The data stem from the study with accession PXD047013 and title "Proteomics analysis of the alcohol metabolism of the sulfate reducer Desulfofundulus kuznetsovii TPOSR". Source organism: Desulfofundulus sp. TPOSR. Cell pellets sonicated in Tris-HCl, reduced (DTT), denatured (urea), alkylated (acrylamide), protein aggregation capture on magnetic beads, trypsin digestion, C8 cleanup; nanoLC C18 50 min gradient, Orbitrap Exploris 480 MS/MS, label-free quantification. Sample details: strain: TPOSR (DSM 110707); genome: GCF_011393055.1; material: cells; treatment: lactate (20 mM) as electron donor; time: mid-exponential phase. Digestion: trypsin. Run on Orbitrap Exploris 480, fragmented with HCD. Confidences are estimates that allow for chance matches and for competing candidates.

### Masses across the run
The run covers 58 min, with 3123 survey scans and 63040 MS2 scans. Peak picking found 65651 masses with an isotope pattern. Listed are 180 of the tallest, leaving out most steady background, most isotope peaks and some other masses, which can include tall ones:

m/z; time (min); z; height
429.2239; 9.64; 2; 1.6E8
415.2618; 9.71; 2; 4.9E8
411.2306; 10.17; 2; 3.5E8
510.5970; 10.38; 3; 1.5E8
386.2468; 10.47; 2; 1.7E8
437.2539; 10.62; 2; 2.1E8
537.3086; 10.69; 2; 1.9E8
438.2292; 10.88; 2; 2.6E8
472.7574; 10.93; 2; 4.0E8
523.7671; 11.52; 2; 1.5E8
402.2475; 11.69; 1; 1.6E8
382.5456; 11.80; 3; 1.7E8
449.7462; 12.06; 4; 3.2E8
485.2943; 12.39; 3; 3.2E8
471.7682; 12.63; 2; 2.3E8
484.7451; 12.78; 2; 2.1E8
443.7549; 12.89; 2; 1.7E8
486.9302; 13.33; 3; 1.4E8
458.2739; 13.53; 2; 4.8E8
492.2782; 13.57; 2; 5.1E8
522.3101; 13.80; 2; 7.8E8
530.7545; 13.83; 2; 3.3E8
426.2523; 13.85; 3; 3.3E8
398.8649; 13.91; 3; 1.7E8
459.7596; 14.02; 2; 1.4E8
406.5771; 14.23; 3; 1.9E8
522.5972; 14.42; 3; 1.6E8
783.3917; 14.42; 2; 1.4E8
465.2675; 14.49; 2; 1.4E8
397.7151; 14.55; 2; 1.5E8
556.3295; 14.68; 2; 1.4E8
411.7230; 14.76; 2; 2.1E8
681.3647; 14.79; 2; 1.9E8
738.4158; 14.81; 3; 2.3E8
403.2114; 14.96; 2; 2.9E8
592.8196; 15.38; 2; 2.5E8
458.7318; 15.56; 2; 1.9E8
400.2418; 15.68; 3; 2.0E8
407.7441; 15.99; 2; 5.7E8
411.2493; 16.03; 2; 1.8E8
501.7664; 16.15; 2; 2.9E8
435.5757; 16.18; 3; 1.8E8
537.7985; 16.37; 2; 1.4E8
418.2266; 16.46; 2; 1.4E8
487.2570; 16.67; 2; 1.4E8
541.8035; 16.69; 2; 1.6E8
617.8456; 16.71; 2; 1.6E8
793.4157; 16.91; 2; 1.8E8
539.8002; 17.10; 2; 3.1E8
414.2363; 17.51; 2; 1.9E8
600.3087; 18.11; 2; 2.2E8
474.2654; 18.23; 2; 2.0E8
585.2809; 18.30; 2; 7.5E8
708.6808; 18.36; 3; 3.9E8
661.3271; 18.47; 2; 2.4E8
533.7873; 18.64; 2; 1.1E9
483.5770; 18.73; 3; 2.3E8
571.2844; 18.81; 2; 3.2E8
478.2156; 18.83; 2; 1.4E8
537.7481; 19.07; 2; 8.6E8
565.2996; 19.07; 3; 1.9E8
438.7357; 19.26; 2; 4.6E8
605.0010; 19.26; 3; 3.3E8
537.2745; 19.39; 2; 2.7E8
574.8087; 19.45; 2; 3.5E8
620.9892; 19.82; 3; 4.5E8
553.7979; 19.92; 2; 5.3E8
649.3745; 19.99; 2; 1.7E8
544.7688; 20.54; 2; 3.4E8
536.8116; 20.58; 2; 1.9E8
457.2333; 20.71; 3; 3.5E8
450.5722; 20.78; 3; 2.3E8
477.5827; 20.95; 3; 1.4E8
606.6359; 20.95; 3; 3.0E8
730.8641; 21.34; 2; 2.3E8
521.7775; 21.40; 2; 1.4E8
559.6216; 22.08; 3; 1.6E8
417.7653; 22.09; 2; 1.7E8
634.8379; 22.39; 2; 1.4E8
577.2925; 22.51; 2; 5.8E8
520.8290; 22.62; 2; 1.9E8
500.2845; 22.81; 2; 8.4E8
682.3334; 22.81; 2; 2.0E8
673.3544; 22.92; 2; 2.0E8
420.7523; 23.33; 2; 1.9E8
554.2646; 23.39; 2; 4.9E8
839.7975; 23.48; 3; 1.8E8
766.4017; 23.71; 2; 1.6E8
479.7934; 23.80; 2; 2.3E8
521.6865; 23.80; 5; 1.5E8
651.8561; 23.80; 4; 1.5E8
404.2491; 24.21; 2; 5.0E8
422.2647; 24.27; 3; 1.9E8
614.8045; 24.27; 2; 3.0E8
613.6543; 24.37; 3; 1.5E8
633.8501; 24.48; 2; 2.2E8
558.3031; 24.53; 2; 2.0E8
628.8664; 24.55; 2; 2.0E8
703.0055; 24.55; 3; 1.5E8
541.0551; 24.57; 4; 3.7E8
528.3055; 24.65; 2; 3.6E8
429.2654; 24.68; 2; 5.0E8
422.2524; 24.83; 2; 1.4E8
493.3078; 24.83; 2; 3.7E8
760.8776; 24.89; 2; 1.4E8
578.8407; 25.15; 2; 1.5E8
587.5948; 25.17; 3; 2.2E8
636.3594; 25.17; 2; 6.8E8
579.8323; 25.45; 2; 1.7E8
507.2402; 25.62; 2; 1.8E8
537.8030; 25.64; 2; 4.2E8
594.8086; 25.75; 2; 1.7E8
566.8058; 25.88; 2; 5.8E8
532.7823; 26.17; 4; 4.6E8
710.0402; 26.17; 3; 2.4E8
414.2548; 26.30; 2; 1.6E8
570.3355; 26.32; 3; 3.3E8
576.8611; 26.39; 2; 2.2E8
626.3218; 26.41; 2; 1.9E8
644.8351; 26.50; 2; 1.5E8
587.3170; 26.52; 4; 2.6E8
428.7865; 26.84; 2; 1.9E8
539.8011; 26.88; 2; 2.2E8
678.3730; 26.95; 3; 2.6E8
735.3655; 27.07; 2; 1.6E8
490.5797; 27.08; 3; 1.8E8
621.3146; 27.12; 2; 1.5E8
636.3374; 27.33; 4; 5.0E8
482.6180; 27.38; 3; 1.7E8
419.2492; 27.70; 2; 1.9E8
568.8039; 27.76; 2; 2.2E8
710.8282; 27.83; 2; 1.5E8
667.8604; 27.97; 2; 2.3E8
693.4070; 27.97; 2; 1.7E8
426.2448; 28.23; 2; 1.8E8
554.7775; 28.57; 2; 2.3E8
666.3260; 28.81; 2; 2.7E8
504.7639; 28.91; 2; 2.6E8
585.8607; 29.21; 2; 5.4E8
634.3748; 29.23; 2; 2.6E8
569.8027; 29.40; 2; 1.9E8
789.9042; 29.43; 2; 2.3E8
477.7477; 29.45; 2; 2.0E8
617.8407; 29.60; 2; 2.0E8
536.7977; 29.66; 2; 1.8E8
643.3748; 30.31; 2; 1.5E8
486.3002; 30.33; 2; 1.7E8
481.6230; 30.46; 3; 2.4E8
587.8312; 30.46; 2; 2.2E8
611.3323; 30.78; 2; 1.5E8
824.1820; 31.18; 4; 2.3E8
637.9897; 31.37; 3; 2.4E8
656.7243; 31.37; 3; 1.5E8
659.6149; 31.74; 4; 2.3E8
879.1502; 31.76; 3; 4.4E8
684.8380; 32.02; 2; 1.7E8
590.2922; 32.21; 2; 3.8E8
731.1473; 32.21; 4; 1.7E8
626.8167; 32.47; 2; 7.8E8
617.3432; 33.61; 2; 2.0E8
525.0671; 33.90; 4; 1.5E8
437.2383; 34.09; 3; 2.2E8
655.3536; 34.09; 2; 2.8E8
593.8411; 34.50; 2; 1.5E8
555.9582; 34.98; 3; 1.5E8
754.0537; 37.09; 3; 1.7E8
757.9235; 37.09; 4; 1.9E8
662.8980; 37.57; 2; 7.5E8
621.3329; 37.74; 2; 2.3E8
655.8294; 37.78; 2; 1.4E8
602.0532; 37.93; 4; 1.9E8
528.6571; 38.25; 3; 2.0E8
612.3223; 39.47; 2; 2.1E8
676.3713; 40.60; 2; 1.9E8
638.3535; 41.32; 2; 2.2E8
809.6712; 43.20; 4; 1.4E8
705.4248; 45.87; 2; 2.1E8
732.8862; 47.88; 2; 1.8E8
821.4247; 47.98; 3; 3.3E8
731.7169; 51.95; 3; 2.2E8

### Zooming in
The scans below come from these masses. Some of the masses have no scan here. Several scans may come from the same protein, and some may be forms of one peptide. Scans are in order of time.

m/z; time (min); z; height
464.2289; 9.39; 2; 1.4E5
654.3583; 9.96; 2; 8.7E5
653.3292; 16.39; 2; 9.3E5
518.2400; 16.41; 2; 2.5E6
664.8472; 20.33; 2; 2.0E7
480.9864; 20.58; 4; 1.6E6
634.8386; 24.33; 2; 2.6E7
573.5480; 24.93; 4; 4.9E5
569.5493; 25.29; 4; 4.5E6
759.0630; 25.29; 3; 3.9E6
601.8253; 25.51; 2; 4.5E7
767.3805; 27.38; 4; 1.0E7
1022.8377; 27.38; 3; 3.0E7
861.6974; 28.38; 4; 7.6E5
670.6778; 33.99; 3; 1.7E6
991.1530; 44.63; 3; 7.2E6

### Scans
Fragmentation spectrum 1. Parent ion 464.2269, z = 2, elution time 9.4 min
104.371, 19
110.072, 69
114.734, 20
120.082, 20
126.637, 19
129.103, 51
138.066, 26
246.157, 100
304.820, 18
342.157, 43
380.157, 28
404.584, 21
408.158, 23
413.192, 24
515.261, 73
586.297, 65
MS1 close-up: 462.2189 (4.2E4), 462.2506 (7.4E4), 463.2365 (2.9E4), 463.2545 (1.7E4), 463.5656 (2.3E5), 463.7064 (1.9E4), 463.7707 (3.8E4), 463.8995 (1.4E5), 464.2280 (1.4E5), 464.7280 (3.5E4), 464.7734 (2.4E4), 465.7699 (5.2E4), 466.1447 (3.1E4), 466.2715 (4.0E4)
What each peak is:
- y2, 246.157
- y5, 515.261
- y6, 586.297
- b3, 342.157
- b4, 413.192
- immonium H, 110.072
- immonium F, 120.082
ID: FGHAPGDAR
Match confidence: 90%
Could also be: none found
From: DUF86 domain-containing protein (GFC01_03365, A0A6N7IMV5, Desulfofundulus thermobenzoicus)

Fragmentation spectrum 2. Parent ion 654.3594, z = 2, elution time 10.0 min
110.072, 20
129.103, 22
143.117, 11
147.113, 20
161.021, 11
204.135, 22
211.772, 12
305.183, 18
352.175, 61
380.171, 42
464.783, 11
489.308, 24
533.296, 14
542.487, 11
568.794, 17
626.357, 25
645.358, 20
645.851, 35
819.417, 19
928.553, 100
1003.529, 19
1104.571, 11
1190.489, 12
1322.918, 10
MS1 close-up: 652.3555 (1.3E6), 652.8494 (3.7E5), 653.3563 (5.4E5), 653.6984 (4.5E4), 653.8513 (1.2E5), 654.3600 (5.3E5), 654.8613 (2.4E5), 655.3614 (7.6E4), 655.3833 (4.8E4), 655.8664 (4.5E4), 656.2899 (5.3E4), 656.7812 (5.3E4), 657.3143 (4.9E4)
What each peak is:
- y1, 147.113
- y2, 204.135
- y3, 305.183
- y5, 489.308
- y9, 928.553
- y9++, 464.783
- y10++, 533.296
- b4, 380.171
- b8, 819.417
- b10, 1003.529
- b11, 1104.571
- y1-H2O, 129.103
- a4, 352.175
- prec-H2O++, 645.358
- prec-NH3++, 645.851
- immonium H, 110.072
ID: GANHPVKDLATGK
Match confidence: 99%
Could also be: none found
From: Carbamoyl phosphate synthase small chain (carA, A0A1M6BSX3, Desulfofundulus thermosubterraneus)

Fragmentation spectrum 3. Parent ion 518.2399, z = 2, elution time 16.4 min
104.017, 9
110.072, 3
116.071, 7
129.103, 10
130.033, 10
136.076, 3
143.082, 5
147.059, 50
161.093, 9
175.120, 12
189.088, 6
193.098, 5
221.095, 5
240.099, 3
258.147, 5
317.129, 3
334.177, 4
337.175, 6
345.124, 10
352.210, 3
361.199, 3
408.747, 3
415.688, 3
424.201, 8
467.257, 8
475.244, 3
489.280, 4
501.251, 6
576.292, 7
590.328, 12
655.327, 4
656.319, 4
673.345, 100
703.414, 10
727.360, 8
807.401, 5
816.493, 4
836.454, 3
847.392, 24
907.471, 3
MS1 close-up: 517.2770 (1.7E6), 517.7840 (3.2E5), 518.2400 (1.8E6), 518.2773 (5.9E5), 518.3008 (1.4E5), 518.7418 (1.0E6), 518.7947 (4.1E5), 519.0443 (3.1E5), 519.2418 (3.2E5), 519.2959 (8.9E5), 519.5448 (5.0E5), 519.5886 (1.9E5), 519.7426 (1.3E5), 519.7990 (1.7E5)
What each peak is:
- y1, 175.120
- y2, 361.199
- y3, 475.244
- y4, 576.292
- y5, 673.345
- y5++, 337.175
- y6, 847.392
- y6++, 424.201
- b2, 189.088
- y5-H2O, 655.327
- y5-NH3, 656.319
- y6-NH3++, 415.688
- b3-H2O, 345.124
- a2, 161.093
ID: STC[Propionamide]PTNWR
Match confidence: 99%
Could also be: none found
From: 2-oxoglutarate ferredoxin oxidoreductase subunit beta (SAMN02745219_02101, A0A1M6HU90, Desulfofundulus thermosubterraneus)

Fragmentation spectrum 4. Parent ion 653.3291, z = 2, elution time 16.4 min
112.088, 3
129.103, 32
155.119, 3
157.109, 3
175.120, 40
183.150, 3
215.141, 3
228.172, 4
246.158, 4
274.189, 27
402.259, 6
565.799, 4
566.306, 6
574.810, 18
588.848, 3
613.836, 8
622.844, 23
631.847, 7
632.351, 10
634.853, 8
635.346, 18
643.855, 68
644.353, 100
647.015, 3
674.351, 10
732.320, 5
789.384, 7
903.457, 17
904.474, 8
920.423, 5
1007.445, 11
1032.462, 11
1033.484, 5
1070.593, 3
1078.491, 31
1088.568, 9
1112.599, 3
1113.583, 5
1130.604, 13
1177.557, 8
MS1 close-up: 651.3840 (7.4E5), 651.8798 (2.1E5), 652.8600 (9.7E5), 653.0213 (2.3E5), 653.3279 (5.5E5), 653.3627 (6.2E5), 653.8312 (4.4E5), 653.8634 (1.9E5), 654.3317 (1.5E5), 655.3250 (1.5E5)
What each peak is:
- y1, 175.120
- y2, 274.189
- y6, 674.351
- y7, 789.384
- y8, 920.423
- y9, 1007.445
- y10, 1078.491
- y11, 1177.557
- b2, 228.172
- b10, 1032.462
- y1-H2O, 157.109
- immonium R-NH3, 112.088
ID: KVASMDGVEDVR
Match confidence: 99%
Could also be: none found
From: Cell division protein FtsX (SAMN02745219_00568, A0A1M6C247, Desulfofundulus thermosubterraneus)

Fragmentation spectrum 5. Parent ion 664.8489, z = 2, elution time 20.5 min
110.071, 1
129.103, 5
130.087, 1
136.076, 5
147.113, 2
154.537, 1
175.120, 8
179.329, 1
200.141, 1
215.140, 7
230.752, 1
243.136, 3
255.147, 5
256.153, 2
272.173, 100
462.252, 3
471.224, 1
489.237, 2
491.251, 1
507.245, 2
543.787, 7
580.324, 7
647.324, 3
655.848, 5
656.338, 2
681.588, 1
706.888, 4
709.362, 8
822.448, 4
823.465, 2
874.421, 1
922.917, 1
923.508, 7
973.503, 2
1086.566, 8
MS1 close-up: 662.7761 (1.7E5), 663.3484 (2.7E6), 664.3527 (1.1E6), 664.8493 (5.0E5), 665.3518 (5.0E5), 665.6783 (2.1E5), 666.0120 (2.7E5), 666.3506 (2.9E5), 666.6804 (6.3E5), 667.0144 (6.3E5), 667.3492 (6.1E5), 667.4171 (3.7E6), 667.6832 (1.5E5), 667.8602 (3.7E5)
What each peak is:
- y1, 175.120
- y5, 580.324
- y6, 709.362
- y7, 822.448
- y8, 923.508
- y8++, 462.252
- y9, 1086.566
- y9++, 543.787
- b2, 243.136
- b4, 507.245
- b4-H2O, 489.237
- b9-H2O, 973.503
- a2, 215.140
- prec-H2O++, 655.848
- prec-NH3++, 656.338
- immonium Y, 136.076
ID: EIYTLEGKGYR
Match confidence: 99%
Could also be: none found
From: Carbamoyl phosphate synthase small chain (carA, A0A1M6BSX3, Desulfofundulus thermosubterraneus)

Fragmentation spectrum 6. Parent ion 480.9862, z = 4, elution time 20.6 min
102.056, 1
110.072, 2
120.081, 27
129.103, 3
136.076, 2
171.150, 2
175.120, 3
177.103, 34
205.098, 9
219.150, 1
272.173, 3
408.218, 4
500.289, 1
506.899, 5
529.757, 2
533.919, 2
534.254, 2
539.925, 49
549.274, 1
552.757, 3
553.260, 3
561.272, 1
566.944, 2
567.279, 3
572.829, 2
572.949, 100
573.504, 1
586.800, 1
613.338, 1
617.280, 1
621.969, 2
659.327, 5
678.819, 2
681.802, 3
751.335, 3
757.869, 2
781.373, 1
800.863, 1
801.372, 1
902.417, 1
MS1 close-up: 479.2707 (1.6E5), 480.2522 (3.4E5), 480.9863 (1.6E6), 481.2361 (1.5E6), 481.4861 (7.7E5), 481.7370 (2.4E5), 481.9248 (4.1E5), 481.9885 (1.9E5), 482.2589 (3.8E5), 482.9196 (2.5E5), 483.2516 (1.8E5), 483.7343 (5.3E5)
What each peak is:
- y1, 175.120
- y5, 659.327
- y6++, 408.218
- y8++, 552.757
- y9++, 617.280
- y10++, 681.802
- y11+++, 506.899
- y12+++, 539.925
- y13+++, 572.949
- y14+++, 621.969
- b2, 205.098
- y11-NH3++, 751.335
- y12-NH3++, 800.863
- a2, 177.103
- immonium E, 102.056
- immonium F, 120.081
- y8++ 13C, 553.260
- y12-NH3++ 13C, 801.372
ID: GFVVREEC[Propionamide]DRPSNWR
Match confidence: 99%
Could also be: none found
From: Carbamoyl phosphate synthase small chain (carA, A0A1M6BSX3, Desulfofundulus thermosubterraneus)

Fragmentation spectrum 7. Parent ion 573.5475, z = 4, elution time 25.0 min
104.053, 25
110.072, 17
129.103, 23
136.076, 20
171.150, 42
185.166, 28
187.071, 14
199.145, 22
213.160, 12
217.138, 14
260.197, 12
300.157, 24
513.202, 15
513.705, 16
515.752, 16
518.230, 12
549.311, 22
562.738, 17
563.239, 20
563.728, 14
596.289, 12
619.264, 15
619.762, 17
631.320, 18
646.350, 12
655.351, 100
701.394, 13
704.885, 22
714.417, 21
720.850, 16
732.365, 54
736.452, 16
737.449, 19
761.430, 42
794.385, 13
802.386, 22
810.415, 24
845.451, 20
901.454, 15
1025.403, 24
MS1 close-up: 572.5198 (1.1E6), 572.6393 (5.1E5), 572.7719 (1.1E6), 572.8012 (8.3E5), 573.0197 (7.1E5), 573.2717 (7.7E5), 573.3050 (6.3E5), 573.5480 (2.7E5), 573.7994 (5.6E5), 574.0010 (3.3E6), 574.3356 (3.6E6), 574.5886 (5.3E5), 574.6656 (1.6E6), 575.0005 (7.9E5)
What each peak is: no assignments
ID: no confident match

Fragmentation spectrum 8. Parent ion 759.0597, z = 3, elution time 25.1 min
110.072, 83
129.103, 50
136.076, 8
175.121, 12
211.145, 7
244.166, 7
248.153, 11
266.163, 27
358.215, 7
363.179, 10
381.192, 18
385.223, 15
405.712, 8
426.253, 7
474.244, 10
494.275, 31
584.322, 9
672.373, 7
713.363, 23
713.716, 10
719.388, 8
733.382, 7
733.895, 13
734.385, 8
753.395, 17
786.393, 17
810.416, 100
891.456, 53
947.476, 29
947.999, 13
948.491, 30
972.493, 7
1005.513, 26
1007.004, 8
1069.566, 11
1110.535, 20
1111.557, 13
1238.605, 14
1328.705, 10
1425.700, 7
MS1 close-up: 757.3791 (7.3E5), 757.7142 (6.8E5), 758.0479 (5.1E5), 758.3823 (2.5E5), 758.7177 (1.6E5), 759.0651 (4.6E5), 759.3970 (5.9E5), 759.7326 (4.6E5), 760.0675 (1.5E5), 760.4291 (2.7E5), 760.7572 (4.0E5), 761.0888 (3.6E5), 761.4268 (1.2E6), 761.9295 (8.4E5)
What each peak is:
- y1, 175.121
- y4, 426.253
- y6, 584.322
- y7, 713.363
- y8, 810.416
- y8++, 405.712
- y9, 947.476
- y9++, 474.244
- y10, 1110.535
- y11, 1238.605
- y14++, 786.393
- y16++, 891.456
- y17++, 947.999
- y18++, 1005.513
- y19++, 1069.566
- b2, 266.163
- b3, 381.192
- b4, 494.275
- b11, 1328.705
- b12++, 733.382
- b2-H2O, 248.153
- b3-H2O, 363.179
- prec-NH3+++, 753.395
- internal LP, 211.145
- internal PLF, 358.215
- internal PLFSVQ, 672.373
- immonium H, 110.072
- immonium Y, 136.076
ID: HKDLPLFSVQYHPEASPGPR
Match confidence: 99%
Could also be: none found
From: Carbamoyl phosphate synthase small chain (carA, A0A1M6BSX3, Desulfofundulus thermosubterraneus)

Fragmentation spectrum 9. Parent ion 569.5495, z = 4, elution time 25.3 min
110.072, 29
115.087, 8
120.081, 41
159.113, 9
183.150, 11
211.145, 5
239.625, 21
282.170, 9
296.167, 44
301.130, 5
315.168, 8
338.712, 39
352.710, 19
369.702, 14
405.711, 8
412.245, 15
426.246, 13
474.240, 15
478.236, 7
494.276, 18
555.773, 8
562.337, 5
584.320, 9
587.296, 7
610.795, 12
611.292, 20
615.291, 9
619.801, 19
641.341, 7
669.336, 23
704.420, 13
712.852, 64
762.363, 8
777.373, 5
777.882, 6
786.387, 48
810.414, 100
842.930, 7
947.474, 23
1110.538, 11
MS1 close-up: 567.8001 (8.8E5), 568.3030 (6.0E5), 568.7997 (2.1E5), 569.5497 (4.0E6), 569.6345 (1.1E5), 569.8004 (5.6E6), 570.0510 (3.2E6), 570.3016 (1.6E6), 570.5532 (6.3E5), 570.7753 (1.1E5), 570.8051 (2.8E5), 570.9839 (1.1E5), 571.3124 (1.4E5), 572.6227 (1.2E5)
The same neutral mass as scan 8, at another charge and at about the same time. Shared peaks include that scan's y4, y6, y8, y8++, y9, y9++, y10 and y14++.
What each peak is:
- y4, 426.246
- y6, 584.320
- y8, 810.414
- y8++, 405.711
- y9, 947.474
- y9++, 474.240
- y10, 1110.538
- y10++, 555.773
- y11++, 619.801
- y12++, 669.336
- y13++, 712.852
- y14++, 786.387
- y15++, 842.930
- b4, 494.276
- b5++, 296.167
- b6++, 352.710
- y11-H2O++, 610.795
- y11-NH3++, 611.292
- internal LP-CO, 183.150
- internal LP, 211.145
- internal YH, 301.130
- internal SVQ, 315.168
- immonium H, 110.072
- immonium F, 120.081
ID: HKDLPLFSVQYHPEASPGPR
Match confidence: 99%
Could also be: none found
From: Carbamoyl phosphate synthase small chain (carA, A0A1M6BSX3, Desulfofundulus thermosubterraneus)

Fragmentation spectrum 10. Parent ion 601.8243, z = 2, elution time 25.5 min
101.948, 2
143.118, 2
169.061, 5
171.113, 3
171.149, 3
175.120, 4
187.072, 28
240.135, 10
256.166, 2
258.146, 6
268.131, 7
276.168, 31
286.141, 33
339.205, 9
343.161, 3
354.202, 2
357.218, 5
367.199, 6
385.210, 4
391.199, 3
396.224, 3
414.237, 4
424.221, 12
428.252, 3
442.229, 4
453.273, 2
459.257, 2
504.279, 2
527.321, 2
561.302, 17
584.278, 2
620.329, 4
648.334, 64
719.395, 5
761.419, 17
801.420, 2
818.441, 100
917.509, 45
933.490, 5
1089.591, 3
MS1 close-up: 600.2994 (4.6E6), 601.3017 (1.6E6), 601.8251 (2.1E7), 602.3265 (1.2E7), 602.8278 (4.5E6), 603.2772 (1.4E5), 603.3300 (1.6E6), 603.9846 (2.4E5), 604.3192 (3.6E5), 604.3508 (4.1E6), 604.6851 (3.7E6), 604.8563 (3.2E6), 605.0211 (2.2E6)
What each peak is:
- y1, 175.120
- y2, 276.168
- y3, 391.199
- y4, 504.279
- y5, 561.302
- y6, 648.334
- y7, 761.419
- y8, 818.441
- y9, 917.509
- y9++, 459.257
- b2, 187.072
- b3, 286.141
- b4, 385.210
- b5, 442.229
- y8-NH3, 801.420
- b2-H2O, 169.061
- b3-H2O, 268.131
- b4-H2O, 367.199
- b5-H2O, 424.221
- a3, 258.146
- a4, 357.218
- a5, 414.237
- internal GI-CO, 143.118
- internal GI, 171.113
- internal GVV, 256.166
ID: EGVVGISGIDTR
Match confidence: 99%
Could also be: none found
From: Carbamoyl phosphate synthase small chain (carA, A0A1M6BSX3, Desulfofundulus thermosubterraneus)

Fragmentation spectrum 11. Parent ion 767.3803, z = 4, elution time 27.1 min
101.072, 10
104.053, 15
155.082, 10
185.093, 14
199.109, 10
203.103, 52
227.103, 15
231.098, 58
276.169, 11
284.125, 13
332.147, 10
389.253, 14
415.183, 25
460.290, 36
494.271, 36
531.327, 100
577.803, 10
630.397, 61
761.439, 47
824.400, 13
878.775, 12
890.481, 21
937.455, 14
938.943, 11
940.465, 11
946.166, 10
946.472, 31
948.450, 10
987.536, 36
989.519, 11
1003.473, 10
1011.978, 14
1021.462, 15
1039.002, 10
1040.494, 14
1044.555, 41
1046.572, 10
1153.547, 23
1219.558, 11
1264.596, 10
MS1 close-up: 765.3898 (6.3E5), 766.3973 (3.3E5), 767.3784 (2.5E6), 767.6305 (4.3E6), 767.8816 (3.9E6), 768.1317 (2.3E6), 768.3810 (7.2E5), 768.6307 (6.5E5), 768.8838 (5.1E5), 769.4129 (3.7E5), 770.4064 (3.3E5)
What each peak is:
- y2, 276.169
- y3, 389.253
- y4, 460.290
- y5, 531.327
- y6, 630.397
- y7, 761.439
- y8, 890.481
- y9, 987.536
- y9++, 494.271
- y10, 1044.555
- y24+++, 878.775
- b2, 231.098
- b3, 332.147
- b9, 1021.462
- b18++, 1011.978
- b19++, 1040.494
- b21++, 1153.547
- y11-H2O++, 577.803
- b4-H2O, 415.183
- b17-H2O++, 938.943
- b18-NH3++, 1003.473
- a2, 203.103
- internal GP, 155.082
- internal TP, 199.109
- internal PE, 227.103
- internal GPE, 284.125
- immonium Q, 101.072
- immonium M, 104.053
ID: TETTPYGRDPEKTGYPTQGPEMVAAITR
Match confidence: 90%
Could also be: none found
From: 2-oxoglutarate ferredoxin oxidoreductase subunit beta (SAMN02745219_02101, A0A1M6HU90, Desulfofundulus thermosubterraneus)

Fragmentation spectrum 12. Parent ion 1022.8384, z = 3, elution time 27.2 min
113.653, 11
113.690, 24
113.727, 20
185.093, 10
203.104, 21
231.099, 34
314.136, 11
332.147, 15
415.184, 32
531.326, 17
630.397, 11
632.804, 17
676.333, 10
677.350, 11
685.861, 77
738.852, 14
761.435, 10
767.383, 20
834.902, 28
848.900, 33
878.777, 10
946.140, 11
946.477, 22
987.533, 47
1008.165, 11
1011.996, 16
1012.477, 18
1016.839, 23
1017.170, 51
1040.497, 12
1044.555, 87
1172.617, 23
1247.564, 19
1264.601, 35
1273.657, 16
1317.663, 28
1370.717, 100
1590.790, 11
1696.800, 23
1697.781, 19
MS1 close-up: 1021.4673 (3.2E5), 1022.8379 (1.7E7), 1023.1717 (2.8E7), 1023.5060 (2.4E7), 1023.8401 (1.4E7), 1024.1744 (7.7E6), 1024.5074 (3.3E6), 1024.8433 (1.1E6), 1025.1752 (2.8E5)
Same neutral mass as scan 11, at another charge and at about the same time. The peaks in common include scan 11's b2, b3, b19++, y5, y6, y7, y9 and y10.
What each peak is:
- y5, 531.326
- y6, 630.397
- y7, 761.435
- y9, 987.533
- y10, 1044.555
- y11, 1172.617
- y12, 1273.657
- y13, 1370.717
- y13++, 685.861
- y14++, 767.383
- y15, 1590.790
- y24++, 1317.663
- y26+++, 946.140
- b2, 231.099
- b3, 332.147
- b11, 1247.564
- b13++, 738.852
- b15, 1696.800
- b15++, 848.900
- b19++, 1040.497
- y13-NH3++, 677.350
- b3-H2O, 314.136
- b4-H2O, 415.184
- a2, 203.104
- prec-H2O+++, 1016.839
- prec-NH3+++, 1017.170
- internal PEKTGY, 676.333
- y26+++ 13C, 946.477
ID: TETTPYGRDPEKTGYPTQGPEMVAAITR
Match confidence: 99%
Could also be: none found
From: 2-oxoglutarate ferredoxin oxidoreductase subunit beta (SAMN02745219_02101, A0A1M6HU90, Desulfofundulus thermosubterraneus)

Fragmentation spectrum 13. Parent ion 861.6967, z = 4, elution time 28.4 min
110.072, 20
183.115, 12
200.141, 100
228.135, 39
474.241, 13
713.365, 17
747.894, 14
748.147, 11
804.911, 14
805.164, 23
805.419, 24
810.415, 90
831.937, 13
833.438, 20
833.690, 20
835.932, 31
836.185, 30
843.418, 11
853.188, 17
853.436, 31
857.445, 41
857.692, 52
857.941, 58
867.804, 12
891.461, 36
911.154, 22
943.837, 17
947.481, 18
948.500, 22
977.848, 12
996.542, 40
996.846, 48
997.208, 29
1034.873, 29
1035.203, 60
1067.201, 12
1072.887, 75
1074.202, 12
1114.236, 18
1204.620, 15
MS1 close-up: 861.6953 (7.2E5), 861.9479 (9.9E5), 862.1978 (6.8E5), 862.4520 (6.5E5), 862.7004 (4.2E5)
Against scan 9, this peptide measures about 1168.59 Da heavier. Shared peaks include scan 9's y8, y9 and y9++.
What each peak is:
- y7, 713.365
- y8, 810.415
- y9, 947.481
- y9++, 474.241
- y16++, 891.461
- y23+++, 867.804
- y25+++, 943.837
- y27+++, 996.542
- y28+++, 1034.873
- y29+++, 1072.887
- b2, 228.135
- b15++, 831.937
- b24+++, 911.154
- b26+++, 977.848
- a2, 200.141
- prec-NH3++++, 857.445
- immonium H, 110.072
- prec-NH3++++ 13C, 857.692
- prec-NH3++++ 13C2, 857.941
- y28+++ 13C, 1035.203
ID: NLNDGTVEGIRHKDLPLFSVQYHPEASPGPR
Match confidence: 90%
Could also be: none found
From: Carbamoyl phosphate synthase small chain (carA, A0A1M6BSX3, Desulfofundulus thermosubterraneus)

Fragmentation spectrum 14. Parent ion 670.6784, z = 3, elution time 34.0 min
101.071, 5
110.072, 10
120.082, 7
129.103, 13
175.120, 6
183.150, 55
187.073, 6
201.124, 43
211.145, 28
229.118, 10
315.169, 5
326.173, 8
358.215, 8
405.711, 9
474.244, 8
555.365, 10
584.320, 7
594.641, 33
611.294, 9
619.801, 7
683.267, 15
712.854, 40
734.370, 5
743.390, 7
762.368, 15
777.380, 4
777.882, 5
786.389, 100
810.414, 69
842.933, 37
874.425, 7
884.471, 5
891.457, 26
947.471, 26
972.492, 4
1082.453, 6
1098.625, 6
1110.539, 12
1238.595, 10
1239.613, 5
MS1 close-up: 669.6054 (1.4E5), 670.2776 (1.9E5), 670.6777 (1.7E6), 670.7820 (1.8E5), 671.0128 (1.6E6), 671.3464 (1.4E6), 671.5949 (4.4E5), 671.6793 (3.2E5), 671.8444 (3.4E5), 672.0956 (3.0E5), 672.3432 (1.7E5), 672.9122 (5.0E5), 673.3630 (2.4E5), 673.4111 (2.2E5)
Compared with scan 8, the neutral mass is about 265.14 Da lighter. Recurring here: that scan's y8, y8++, y9, y9++, y10, y11, y14++ and y16++.
What each peak is:
- y1, 175.120
- y6, 584.320
- y8, 810.414
- y8++, 405.711
- y9, 947.471
- y9++, 474.244
- y10, 1110.539
- y11, 1238.595
- y11++, 619.801
- y13++, 712.854
- y14++, 786.389
- y15++, 842.933
- y16++, 891.457
- y16+++, 594.641
- b2, 229.118
- b3, 326.173
- y11-NH3++, 611.294
- y14-H2O++, 777.380
- y14-NH3++, 777.882
- a2, 201.124
- internal LP-CO, 183.150
- internal LP, 211.145
- internal SVQ, 315.169
- internal PLF, 358.215
- immonium Q, 101.071
- immonium H, 110.072
- immonium F, 120.082
ID: DLPLFSVQYHPEASPGPR
Match confidence: 99%
Could also be: none found
From: Carbamoyl phosphate synthase small chain (carA, A0A1M6BSX3, Desulfofundulus thermosubterraneus)

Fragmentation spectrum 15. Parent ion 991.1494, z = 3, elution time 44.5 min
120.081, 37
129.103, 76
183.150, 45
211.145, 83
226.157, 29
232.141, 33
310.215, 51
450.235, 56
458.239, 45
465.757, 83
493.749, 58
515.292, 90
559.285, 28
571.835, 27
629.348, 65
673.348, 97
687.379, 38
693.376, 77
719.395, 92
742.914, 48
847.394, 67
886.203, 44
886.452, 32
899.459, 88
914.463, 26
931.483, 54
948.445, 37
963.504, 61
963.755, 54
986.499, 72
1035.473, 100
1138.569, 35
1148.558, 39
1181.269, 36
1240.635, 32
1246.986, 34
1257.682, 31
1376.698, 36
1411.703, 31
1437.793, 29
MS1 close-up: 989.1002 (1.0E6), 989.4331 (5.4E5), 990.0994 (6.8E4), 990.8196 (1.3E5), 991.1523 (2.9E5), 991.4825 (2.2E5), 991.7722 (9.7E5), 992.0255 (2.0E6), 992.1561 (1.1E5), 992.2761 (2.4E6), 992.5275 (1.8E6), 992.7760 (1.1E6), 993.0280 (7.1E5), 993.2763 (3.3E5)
What each peak is:
- y5, 673.348
- y6, 847.394
- y7, 948.445
- y8, 1035.473
- y9, 1148.558
- b8, 886.452
- immonium F, 120.081
ID: KALENQMAGN[Deamidated]GFSFVEVLSTC[Propionamide]PTNWR
Match confidence: 40%
Could also be: KALENQMAGNGFSFVEVLSTC[Propionamide]PTNWR picked at isotope +1, 20%
The extra dalton could be deamidation or an isotope peak.
From: 2-oxoglutarate ferredoxin oxidoreductase subunit beta (SAMN02745219_02101, A0A1M6HU90, Desulfofundulus thermosubterraneus), if the peptide is right

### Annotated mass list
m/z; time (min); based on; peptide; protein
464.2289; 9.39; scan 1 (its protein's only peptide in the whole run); FGHAPGDAR; DUF86 domain-containing protein (A0A6N7IMV5) (rests on one peptide)
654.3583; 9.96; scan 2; GANHPVKDLATGK; carA
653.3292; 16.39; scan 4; KVASMDGVEDVR; Cell division protein FtsX (A0A1M6C247)
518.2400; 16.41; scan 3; STC[Propionamide]PTNWR; 2-oxoglutarate ferredoxin oxidoreductase subunit beta (A0A1M6HU90)
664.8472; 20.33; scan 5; EIYTLEGKGYR; carA
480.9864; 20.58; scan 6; GFVVREEC[Propionamide]DRPSNWR; carA
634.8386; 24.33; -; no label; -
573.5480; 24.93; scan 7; no label; -
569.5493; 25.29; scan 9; HKDLPLFSVQYHPEASPGPR; carA
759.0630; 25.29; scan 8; HKDLPLFSVQYHPEASPGPR; carA
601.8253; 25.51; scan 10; EGVVGISGIDTR; carA
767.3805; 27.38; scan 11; TETTPYGRDPEKTGYPTQGPEMVAAITR; 2-oxoglutarate ferredoxin oxidoreductase subunit beta (A0A1M6HU90)
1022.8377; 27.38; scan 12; TETTPYGRDPEKTGYPTQGPEMVAAITR; 2-oxoglutarate ferredoxin oxidoreductase subunit beta (A0A1M6HU90)
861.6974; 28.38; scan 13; NLNDGTVEGIRHKDLPLFSVQYHPEASPGPR; carA
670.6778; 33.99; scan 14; DLPLFSVQYHPEASPGPR; carA
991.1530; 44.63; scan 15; KALENQMAGN[Deamidated]GFSFVEVLSTC[Propionamide]PTNWR (only a guess); 2-oxoglutarate ferredoxin oxidoreductase subunit beta (A0A1M6HU90), if the peptide is right

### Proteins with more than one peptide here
- Scans 2, 5, 6, 8, 9, 10, 13 and 14: 7 peptides of Carbamoyl phosphate synthase small chain (carA, A0A1M6BSX3, Desulfofundulus thermosubterraneus). These scans cover residues 78-92, 104-115, 164-174, 272-284 and 312-342 of its 358 residues.
- Scans 3, 11 and 12: 2 peptides of 2-oxoglutarate ferredoxin oxidoreductase subunit beta (SAMN02745219_02101, A0A1M6HU90, Desulfofundulus thermosubterraneus). These scans cover residues 144-171 and 211-218 of its 254 residues. Scan 15 may belong here too.